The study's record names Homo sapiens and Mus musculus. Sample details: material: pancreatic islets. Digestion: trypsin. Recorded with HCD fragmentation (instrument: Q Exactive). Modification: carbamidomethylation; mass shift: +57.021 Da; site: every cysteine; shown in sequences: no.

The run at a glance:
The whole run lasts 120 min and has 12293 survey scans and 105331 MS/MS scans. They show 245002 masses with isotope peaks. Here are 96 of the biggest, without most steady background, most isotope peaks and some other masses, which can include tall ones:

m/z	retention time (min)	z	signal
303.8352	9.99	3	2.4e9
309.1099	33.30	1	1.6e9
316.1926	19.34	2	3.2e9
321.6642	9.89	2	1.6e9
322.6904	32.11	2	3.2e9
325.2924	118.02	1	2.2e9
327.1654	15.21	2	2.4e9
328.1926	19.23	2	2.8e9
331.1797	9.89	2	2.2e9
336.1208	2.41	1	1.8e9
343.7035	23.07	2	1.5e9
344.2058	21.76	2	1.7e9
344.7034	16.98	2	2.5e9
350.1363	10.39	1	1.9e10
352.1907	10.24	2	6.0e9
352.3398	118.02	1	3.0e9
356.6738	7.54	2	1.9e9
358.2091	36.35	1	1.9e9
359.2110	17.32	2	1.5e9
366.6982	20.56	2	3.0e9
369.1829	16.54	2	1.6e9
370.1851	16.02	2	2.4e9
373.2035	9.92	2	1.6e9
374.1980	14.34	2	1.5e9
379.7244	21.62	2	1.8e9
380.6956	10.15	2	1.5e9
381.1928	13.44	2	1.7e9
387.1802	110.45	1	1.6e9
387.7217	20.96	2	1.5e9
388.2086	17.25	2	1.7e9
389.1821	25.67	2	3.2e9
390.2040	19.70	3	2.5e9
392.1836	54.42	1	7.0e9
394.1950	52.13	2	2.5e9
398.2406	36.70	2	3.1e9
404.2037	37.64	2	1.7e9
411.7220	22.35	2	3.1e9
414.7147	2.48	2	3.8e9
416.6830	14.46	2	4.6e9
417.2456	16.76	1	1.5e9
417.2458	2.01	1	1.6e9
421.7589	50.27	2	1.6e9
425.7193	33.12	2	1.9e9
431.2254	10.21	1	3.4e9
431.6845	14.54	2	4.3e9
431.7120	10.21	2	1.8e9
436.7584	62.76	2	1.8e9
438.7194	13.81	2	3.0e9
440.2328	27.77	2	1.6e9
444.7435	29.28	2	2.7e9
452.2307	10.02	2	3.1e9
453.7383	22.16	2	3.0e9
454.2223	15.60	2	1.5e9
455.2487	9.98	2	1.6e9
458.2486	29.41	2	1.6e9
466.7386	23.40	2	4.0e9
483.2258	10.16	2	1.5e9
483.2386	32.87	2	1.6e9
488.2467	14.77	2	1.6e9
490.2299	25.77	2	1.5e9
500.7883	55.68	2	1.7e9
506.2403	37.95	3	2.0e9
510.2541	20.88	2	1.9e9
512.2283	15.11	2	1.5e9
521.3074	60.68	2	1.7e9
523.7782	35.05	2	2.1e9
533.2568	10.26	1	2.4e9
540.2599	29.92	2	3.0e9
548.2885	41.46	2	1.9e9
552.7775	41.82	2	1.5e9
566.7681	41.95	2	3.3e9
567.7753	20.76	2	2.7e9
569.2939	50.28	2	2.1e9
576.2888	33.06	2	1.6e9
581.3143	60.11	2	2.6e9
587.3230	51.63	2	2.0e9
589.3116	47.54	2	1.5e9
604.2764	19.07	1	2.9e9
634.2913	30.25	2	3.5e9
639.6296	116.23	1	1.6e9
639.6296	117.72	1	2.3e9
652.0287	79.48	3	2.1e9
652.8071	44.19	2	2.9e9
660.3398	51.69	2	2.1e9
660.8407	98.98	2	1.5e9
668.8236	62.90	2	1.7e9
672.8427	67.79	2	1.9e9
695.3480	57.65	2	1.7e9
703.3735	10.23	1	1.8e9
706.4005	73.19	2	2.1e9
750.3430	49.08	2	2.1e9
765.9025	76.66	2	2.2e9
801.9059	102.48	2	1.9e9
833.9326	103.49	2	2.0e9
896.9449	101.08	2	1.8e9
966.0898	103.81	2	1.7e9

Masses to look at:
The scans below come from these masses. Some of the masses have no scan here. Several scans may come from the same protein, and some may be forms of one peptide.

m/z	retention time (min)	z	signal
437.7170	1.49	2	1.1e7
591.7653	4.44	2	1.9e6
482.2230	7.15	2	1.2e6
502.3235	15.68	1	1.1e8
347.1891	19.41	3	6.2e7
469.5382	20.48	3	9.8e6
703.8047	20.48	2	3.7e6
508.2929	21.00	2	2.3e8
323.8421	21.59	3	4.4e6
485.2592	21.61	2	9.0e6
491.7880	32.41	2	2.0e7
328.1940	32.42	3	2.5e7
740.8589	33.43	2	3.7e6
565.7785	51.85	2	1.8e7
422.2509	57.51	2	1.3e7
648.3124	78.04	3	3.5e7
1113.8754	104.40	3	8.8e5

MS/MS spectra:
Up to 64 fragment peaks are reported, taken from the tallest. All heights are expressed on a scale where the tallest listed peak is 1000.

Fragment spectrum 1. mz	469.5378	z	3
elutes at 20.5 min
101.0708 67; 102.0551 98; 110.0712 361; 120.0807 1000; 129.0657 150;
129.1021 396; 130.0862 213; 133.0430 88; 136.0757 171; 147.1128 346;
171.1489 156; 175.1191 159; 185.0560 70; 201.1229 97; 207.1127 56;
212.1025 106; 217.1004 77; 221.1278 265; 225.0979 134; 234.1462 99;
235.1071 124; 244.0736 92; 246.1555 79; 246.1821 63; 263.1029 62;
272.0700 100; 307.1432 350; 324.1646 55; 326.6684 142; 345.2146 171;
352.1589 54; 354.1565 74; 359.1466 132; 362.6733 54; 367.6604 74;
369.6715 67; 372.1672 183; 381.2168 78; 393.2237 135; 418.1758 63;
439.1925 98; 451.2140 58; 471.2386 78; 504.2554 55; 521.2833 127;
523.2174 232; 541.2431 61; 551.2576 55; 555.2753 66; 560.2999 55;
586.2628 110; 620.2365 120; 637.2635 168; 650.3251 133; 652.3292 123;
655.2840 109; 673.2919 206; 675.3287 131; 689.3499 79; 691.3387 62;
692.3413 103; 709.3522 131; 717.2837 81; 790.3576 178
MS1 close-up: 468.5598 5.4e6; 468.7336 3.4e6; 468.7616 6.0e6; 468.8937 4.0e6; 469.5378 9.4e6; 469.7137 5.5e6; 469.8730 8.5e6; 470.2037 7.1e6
Peaks accounted for:
* 120.08 = immonium F
* 129.10 = y1-H2O
* 110.07 = immonium H
* 307.14 = y2
* 147.11 = y1
* 523.22 = y4
* 130.09 = y1-NH3
* 673.29 = b6
* 372.17 = b3
* 637.26 = y5
* 225.10 = internal-SH
* 359.15 = y6-NH3²⁺
* 235.11 = b2
* 620.24 = y5-NH3
* 586.26 = b5
* 655.28 = b6-H2O
* 212.10 = internal-PN
* 102.06 = immonium E
* 439.19 = internal-SHVD
* 133.04 = immonium C(cam)
* 717.28 = y6-NH3
* 471.24 = b4
* 217.10 = b2-H2O
* 354.16 = b3-H2O
* 367.66 = y6²⁺
* 418.18 = y3-H2O
* 207.11 = a2
* 324.16 = internal-SHV
* 352.16 = internal-HVD
Putative IDs:
#1 FSHVDSPNSECK 0.99
From: Sickle tail protein homolog (KIAA1217, Q5T5P2)

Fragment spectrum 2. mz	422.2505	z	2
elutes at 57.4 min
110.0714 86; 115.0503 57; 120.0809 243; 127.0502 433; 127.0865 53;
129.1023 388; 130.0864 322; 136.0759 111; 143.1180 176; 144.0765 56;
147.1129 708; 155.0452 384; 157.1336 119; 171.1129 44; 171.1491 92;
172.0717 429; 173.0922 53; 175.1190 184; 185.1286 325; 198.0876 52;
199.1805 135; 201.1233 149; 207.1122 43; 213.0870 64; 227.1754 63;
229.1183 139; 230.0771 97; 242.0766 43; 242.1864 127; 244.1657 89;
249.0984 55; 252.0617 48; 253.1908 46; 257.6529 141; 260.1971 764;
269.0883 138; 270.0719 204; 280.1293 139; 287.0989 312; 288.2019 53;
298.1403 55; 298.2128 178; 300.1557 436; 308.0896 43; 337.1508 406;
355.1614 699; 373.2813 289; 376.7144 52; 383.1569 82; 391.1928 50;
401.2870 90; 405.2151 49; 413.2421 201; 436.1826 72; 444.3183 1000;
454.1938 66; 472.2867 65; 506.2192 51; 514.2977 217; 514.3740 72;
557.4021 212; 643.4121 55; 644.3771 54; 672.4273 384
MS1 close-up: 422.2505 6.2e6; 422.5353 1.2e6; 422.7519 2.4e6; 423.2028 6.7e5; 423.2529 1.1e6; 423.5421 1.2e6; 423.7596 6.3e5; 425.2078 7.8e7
Peaks accounted for:
* 444.32 = y4
* 260.20 = y2
* 147.11 = y1
* 300.16 = internal-DIA
* 172.07 = b2
* 129.10 = y1-H2O
* 155.05 = b2-NH3
* 672.43 = y6
* 185.13 = internal-IA
* 130.09 = y1-NH3
* 287.10 = b3
* 373.28 = y3
* 557.40 = y5
* 270.07 = b3-NH3
* 413.24 = parent-H2O²⁺
* 298.21 = internal-IAL
* 201.12 = internal-DI-CO
* 229.12 = internal-DI
* 269.09 = b3-H2O
* 199.18 = internal-LI-CO
* 242.19 = y2-H2O
* 157.13 = internal-IA-CO
* 230.08 = internal-ND
* 383.16 = b4-NH3
* 454.19 = b5-NH3
* 227.18 = internal-LI
* 144.08 = a2
Putative IDs:
#1 GNDIALIK 0.95
From: Chymotrypsin-like elastase family member 3A (CELA3A, P09093) (or a close relative)

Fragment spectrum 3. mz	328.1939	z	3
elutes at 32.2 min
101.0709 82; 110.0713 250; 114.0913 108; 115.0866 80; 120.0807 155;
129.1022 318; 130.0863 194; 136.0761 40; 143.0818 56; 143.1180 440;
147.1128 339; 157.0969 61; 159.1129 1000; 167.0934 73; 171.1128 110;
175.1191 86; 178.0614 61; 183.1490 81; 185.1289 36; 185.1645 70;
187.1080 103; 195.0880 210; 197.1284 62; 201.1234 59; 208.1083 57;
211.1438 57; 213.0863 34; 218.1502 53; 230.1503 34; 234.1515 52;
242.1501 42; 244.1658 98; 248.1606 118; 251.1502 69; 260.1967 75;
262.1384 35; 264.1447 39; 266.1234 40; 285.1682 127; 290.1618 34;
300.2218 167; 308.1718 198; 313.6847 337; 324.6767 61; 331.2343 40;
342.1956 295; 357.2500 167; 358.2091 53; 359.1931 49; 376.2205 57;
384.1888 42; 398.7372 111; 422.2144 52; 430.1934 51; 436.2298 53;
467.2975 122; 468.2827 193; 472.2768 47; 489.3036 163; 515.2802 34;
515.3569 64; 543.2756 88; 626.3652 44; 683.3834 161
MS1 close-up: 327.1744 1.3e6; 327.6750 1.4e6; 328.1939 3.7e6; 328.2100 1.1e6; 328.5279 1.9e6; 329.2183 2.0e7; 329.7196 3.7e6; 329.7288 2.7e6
Peaks accounted for:
* 159.11 = a2
* 143.12 = internal-IG-CO
* 147.11 = y1
* 313.68 = y5²⁺
* 129.10 = y1-H2O
* 342.20 = y6²⁺
* 110.07 = immonium H
* 195.09 = internal-GH
* 308.17 = internal-IGH
* 130.09 = y1-NH3
* 489.30 = y4
* 683.38 = y6
* 248.16 = y2
* 398.74 = y7²⁺
* 171.11 = internal-IG
* 187.11 = b2
* 101.07 = immonium Q
* 167.09 = internal-GH-CO
* 251.15 = internal-HL
* 376.22 = y3
* 436.23 = internal-GHLQ
* 358.21 = y3-H2O
* 359.19 = y3-NH3
* 472.28 = y4-NH3
* 626.37 = y5
* 242.15 = internal-LQ
* 230.15 = y2-H2O
Putative IDs:
#1 SVIGHLQTK 0.99
From: Isocitrate dehydrogenase [NAD] subunit beta, mitochondrial (IDH3B, O43837)

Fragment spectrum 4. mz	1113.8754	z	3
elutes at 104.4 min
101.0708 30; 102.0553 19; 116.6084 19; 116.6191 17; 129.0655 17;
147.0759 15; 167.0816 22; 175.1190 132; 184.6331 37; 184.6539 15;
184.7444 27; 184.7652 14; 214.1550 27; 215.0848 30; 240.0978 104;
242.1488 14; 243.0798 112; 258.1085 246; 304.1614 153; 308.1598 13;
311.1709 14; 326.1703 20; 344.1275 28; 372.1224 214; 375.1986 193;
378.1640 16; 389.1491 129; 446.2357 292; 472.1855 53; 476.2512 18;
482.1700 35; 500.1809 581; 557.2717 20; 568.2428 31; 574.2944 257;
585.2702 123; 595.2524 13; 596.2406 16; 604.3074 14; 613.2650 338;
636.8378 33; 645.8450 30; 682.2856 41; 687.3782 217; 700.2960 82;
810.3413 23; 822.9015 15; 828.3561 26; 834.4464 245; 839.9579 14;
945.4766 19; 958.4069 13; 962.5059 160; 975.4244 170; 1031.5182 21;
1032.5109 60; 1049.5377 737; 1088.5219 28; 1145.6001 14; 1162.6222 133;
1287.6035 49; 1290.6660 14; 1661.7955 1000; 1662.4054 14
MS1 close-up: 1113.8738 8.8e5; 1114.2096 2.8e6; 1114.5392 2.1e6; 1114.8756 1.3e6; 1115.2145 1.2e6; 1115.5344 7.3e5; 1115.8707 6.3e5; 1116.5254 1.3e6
Peaks accounted for: no ion series assigned
Putative IDs: none found

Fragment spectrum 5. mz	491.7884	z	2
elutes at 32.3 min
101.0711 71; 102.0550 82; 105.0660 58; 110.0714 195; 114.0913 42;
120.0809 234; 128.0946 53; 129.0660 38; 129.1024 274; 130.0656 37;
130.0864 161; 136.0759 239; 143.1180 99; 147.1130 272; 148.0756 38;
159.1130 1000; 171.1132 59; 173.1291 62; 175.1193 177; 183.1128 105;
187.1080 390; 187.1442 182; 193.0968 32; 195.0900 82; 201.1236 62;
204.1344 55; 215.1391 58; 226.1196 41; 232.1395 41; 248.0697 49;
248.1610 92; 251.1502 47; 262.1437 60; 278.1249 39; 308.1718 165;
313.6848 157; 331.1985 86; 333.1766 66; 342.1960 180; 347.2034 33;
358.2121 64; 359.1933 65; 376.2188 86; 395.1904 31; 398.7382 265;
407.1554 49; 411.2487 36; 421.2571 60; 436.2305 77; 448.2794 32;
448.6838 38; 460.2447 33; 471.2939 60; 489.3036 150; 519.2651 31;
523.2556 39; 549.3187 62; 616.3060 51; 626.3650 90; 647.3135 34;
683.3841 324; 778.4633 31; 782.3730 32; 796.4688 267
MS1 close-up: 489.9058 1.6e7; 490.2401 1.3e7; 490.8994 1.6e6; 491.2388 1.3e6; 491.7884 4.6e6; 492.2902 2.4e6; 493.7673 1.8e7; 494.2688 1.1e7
The same neutral mass as scan 3, in a different charge state and at about the same time. Recurring here: that scan's y2, y3, y4, y5, y5²⁺, y6, y6²⁺ and y7²⁺.
Peaks accounted for:
* 159.11 = a2
* 187.11 = b2
* 683.38 = y6
* 129.10 = y1-H2O
* 147.11 = y1
* 796.47 = y7
* 398.74 = y7²⁺
* 110.07 = immonium H
* 342.20 = y6²⁺
* 308.17 = internal-IGH
* 130.09 = y1-NH3
* 313.68 = y5²⁺
* 489.30 = y4
* 143.12 = internal-IG-CO
* 248.16 = y2
* 626.37 = y5
* 376.22 = y3
* 195.09 = internal-GH
* 436.23 = internal-GHLQ
* 101.07 = immonium Q
* 359.19 = y3-NH3
* 358.21 = y3-H2O
* 421.26 = internal-IGHL
* 471.29 = y4-H2O
* 171.11 = internal-IG
* 251.15 = internal-HL
* 778.46 = y7-H2O
Putative IDs:
#1 SVIGHLQTK 0.99
From: Isocitrate dehydrogenase [NAD] subunit beta, mitochondrial (IDH3B, O43837)

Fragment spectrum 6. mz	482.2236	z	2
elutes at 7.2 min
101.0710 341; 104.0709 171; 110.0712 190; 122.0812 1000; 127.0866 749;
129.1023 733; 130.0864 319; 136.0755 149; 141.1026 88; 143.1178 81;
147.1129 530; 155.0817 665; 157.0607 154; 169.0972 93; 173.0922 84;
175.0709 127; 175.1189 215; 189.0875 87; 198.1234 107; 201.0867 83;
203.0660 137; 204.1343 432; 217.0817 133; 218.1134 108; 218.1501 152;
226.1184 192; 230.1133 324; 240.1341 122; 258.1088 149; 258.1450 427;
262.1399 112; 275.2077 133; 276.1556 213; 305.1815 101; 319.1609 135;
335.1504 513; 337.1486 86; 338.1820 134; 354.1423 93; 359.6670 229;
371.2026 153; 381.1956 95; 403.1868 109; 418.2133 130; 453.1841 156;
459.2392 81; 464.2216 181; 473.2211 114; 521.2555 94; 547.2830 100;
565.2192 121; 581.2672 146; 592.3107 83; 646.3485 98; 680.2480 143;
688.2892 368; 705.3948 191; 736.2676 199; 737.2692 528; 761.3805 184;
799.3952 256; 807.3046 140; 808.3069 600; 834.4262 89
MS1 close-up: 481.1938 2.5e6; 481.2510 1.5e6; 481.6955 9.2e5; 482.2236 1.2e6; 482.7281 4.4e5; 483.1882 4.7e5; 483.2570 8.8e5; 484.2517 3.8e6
Peaks accounted for:
* 129.10 = y1-H2O
* 147.11 = y1
* 258.15 = y2-H2O
* 688.29 = b6
* 130.09 = y1-NH3
* 276.16 = y2
* 761.38 = y6
* 203.07 = b2
* 175.07 = a2
* 473.22 = parent-H2O²⁺
* 547.28 = y4
* 646.35 = y5
* 381.20 = y6²⁺
Putative IDs:
#1 SDDVRDEK 0.98
From: Glucose-6-phosphate 1-dehydrogenase (G6PD, P11413) (or a close relative)

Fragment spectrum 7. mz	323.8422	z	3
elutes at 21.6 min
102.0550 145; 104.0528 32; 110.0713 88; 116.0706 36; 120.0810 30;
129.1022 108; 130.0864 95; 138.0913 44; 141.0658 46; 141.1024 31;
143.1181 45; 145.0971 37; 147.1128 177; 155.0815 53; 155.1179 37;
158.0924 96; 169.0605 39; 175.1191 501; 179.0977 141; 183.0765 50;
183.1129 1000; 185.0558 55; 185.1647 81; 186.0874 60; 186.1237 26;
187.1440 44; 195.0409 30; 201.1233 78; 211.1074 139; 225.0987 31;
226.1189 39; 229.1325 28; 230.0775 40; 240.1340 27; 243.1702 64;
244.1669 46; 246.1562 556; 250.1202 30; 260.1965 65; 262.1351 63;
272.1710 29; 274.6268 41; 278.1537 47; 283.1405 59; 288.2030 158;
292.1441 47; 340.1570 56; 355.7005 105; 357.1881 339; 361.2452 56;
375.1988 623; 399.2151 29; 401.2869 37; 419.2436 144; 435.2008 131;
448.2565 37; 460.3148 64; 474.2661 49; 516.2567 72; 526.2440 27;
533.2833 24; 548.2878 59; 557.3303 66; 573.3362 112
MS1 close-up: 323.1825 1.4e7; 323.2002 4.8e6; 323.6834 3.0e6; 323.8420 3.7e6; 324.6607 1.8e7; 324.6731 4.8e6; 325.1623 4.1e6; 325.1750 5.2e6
Peaks accounted for:
* 175.12 = y1
* 288.20 = y2
* 573.34 = y5
* 355.70 = y6²⁺
* 158.09 = y1-NH3
* 110.07 = immonium H
* 155.08 = b2-H2O
* 401.29 = y3
* 145.10 = a2
* 399.22 = y7²⁺
Putative IDs:
#1 TASHGDLIR 0.99
From: Seizure 6-like protein 2 (SEZ6L2, Q6UXD5)

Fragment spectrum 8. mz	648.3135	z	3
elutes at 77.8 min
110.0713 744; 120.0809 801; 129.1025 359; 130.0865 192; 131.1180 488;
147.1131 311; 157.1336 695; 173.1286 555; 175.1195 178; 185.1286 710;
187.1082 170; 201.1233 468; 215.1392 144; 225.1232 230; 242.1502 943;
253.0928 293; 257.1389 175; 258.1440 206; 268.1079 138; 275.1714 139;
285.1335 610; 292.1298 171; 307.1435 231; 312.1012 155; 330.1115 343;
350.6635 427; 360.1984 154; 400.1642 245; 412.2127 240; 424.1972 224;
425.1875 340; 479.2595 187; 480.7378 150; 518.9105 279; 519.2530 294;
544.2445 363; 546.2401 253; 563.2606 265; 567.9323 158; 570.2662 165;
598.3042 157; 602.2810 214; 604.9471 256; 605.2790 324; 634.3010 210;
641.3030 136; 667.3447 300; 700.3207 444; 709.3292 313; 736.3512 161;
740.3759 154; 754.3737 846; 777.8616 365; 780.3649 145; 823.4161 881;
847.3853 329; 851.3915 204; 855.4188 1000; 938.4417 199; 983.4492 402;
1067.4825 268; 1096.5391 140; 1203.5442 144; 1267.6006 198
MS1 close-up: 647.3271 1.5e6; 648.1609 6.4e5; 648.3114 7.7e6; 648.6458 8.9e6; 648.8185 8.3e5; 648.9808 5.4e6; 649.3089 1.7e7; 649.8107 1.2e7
Peaks accounted for:
* 242.15 = b2
* 120.08 = immonium F
* 110.07 = immonium H
* 700.32 = y5
* 350.66 = y5²⁺
* 983.45 = b9
* 777.86 = y13²⁺
* 129.10 = y1-H2O
* 847.39 = y6
* 709.33 = y12²⁺
* 147.11 = y1
* 518.91 = y13³⁺
* 563.26 = y4
* 546.24 = y4-NH3
* 400.16 = internal-FHD
* 307.14 = y2
* 225.12 = b2-NH3
* 424.20 = y6²⁺
* 602.28 = y10²⁺
* 851.39 = y14²⁺
* 130.09 = y1-NH3
* 567.93 = y14³⁺
* 740.38 = b6
* 480.74 = y7²⁺
* 1203.54 = y10
* 1096.54 = b10
* 641.30 = b5
Putative IDs:
#1 LQFHDVAGDIFHQQCK 0.99
From: Glucose-6-phosphate 1-dehydrogenase (G6PD, P11413)

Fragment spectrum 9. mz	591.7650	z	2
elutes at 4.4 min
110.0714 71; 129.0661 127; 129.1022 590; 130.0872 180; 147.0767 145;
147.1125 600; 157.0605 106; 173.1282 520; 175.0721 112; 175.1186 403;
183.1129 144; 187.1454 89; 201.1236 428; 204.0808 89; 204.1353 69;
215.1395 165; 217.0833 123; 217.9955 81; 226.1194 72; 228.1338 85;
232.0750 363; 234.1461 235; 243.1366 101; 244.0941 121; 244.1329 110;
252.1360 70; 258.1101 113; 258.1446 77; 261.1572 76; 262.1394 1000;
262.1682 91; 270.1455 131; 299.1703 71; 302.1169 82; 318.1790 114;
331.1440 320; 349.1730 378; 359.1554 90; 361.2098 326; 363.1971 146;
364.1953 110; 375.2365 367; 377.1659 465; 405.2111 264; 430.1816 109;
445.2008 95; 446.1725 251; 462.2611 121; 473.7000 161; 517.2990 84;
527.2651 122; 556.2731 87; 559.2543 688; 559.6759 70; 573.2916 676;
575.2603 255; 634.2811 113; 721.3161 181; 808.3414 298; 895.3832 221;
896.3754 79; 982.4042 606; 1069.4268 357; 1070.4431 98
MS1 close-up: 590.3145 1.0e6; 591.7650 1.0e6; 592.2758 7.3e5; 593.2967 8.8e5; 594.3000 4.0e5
Peaks accounted for:
* 982.40 = y10
* 147.11 = y1
* 129.10 = y1-H2O
* 173.13 = a2
* 201.12 = b2
* 1069.43 = y11
* 808.34 = y8
* 405.21 = y4
* 895.38 = y9
* 721.32 = y7
* 130.09 = y1-NH3
* 183.11 = b2-H2O
* 270.15 = b3-H2O
* 318.18 = y3
* 634.28 = y6
* 244.13 = y2-NH3
* 261.16 = y2
Putative IDs:
#1 LSSSSSNDSGNK 0.99
From: Neuroblast differentiation-associated protein AHNAK (AHNAK, Q09666)

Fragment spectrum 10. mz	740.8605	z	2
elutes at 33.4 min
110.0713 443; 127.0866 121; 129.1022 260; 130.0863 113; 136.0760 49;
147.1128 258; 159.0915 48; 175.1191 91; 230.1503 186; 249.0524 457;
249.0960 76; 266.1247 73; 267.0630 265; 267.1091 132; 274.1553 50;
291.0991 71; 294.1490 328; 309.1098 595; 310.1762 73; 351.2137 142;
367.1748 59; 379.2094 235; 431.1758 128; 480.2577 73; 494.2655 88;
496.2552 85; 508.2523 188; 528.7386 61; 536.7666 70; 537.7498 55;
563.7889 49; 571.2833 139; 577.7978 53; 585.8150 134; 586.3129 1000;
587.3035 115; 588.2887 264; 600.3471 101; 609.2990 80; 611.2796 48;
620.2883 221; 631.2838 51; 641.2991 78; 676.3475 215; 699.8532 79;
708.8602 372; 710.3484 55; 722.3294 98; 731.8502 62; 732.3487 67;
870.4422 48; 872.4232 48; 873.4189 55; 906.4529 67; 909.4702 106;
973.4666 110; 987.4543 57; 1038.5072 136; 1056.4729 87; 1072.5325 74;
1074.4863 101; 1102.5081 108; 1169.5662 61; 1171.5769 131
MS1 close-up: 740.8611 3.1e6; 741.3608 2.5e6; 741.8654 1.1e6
Peaks accounted for:
* 110.07 = immonium H
* 708.86 = parent-CH4SO²⁺
* 294.15 = y2
* 588.29 = y10-CH4SO²⁺
* 129.10 = y1-H2O
* 147.11 = y1
* 379.21 = b4
* 620.29 = y10²⁺
* 508.25 = b5
* 230.15 = y2-CH4SO
* 351.21 = a4
* 1038.51 = y9-CH4SO
* 130.09 = y1-NH3
* 973.47 = y8
* 1102.51 = y9
* 909.47 = y8-CH4SO
* 1074.49 = b10
* 494.27 = y4
* 1056.47 = b10-H2O
* 609.30 = b6
* 480.26 = a5
* 732.35 = parent-NH3²⁺
* 731.85 = parent-H2O²⁺
* 1169.57 = b11-H2O
* 528.74 = b10-H2O²⁺
* 987.45 = b9
* 537.75 = b10²⁺
* 873.42 = b8
* 710.35 = b7
* 136.08 = immonium Y
* 611.28 = y10-H2O²⁺
* 872.42 = y7
Putative IDs:
#1 AGIHETTYNSIM[Oxidation]K 0.99
From: Actin, alpha cardiac muscle 1 (ACTC1, P68032) (or a close relative)

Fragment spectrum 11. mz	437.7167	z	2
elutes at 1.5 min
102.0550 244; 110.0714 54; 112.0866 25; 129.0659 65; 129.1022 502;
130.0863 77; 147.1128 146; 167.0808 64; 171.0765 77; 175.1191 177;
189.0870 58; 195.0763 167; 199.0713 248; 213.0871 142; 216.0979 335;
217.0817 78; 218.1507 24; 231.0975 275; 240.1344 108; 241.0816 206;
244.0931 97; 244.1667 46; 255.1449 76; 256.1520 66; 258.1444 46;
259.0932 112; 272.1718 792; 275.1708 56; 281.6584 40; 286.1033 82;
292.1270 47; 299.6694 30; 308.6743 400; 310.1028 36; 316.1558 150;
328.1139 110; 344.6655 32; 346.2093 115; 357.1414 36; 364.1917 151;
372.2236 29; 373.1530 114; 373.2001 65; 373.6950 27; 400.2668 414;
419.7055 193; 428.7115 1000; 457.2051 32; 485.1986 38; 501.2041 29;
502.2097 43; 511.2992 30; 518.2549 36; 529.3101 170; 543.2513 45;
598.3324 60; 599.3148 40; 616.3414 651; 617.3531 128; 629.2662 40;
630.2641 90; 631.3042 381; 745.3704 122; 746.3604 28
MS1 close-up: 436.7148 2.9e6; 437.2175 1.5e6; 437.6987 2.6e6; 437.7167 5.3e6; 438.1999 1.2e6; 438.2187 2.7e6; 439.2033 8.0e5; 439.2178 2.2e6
Peaks accounted for:
* 428.71 = parent-H2O²⁺
* 272.17 = y2
* 616.34 = y5
* 400.27 = y3
* 308.67 = y5²⁺
* 231.10 = a2
* 199.07 = internal-ES-H2O
* 102.06 = a1
* 241.08 = b2-H2O
* 175.12 = y1
* 529.31 = y4
* 364.19 = y6-H2O²⁺
* 259.09 = b2
* 328.11 = b3-H2O
* 240.13 = internal-EK-H2O
* 217.08 = internal-ES
* 255.14 = y2-NH3
* 256.15 = y4-H2O²⁺
* 373.20 = y6²⁺
* 598.33 = y5-H2O
* 189.09 = internal-ES-CO
* 258.14 = internal-EK
* 599.31 = y5-NH3
* 299.67 = y5-H2O²⁺
* 511.30 = y4-H2O
* 112.09 = immonium R-NH3
Putative IDs:
#1 EESEKPR 0.99
From: Chromobox protein homolog 1 (CBX1, P83916)

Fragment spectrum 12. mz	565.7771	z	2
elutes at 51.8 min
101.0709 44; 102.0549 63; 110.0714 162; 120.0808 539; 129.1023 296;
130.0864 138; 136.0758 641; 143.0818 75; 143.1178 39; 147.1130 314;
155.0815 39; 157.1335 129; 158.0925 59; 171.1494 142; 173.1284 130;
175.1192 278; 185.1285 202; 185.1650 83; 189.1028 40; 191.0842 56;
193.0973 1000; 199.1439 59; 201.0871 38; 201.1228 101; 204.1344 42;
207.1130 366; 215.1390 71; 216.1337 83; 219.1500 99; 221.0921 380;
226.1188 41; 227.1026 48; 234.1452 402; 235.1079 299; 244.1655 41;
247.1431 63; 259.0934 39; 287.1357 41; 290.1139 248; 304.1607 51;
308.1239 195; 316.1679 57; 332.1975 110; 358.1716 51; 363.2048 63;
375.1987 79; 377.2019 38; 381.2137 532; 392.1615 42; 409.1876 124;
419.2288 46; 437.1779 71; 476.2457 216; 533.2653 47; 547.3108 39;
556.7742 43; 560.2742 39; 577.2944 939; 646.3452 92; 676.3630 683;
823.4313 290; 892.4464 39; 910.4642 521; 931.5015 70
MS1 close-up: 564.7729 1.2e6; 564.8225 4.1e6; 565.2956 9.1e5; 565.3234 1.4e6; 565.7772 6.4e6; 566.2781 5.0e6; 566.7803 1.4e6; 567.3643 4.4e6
Peaks accounted for:
* 193.10 = a2
* 577.29 = y5
* 676.36 = y6
* 136.08 = immonium Y
* 120.08 = immonium F
* 910.46 = y8
* 221.09 = b2
* 207.11 = internal-SF-CO
* 235.11 = internal-SF
* 823.43 = y7
* 175.12 = y1
* 290.11 = b3-H2O
* 476.25 = y4
* 308.12 = b3
* 173.13 = internal-VT-CO
* 201.12 = internal-VT
* 219.15 = internal-FV-CO
* 375.20 = y3
* 437.18 = b4-H2O
* 247.14 = internal-FV
* 102.05 = immonium E
* 158.09 = y1-NH3
* 304.16 = y2
* 358.17 = y3-NH3
* 556.77 = parent-H2O²⁺
* 287.14 = y2-NH3
* 892.45 = y8-H2O
* 201.09 = internal-AE
Putative IDs:
#1 GYSFVTTAER 0.99
From: Actin, alpha cardiac muscle 1 (ACTC1, P68032) (or a close relative)

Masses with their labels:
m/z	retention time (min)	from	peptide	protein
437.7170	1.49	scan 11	EESEKPR	CBX1
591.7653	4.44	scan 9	LSSSSSNDSGNK	AHNAK
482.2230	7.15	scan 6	SDDVRDEK	G6PD (or a close relative)
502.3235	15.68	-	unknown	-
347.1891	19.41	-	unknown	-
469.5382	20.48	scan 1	FSHVDSPNSECK	KIAA1217
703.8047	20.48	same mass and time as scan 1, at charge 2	FSHVDSPNSECK	KIAA1217
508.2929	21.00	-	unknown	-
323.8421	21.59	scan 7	TASHGDLIR	SEZ6L2
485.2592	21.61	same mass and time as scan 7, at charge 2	TASHGDLIR	SEZ6L2
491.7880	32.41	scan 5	SVIGHLQTK	IDH3B
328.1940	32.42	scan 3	SVIGHLQTK	IDH3B
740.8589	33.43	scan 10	AGIHETTYNSIM[Oxidation]K	ACTC1 (or a close relative)
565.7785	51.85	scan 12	GYSFVTTAER	ACTC1 (or a close relative)
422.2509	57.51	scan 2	GNDIALIK	CELA3A (or a close relative)
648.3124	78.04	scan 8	LQFHDVAGDIFHQQCK	G6PD
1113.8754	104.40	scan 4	unknown	-

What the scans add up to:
- Scans 6 and 8: 2 peptides of Glucose-6-phosphate 1-dehydrogenase (G6PD, P11413). These scans cover residues 281-288 and 371-386 of its 515 residues. 1 of the peptides could also come from a close relative.
- Scans 10 and 12: 2 peptides of Actin, alpha cardiac muscle 1 (ACTC1, P68032). These scans cover residues 199-208 and 274-286 of its 377 residues. Each could also come from a close relative.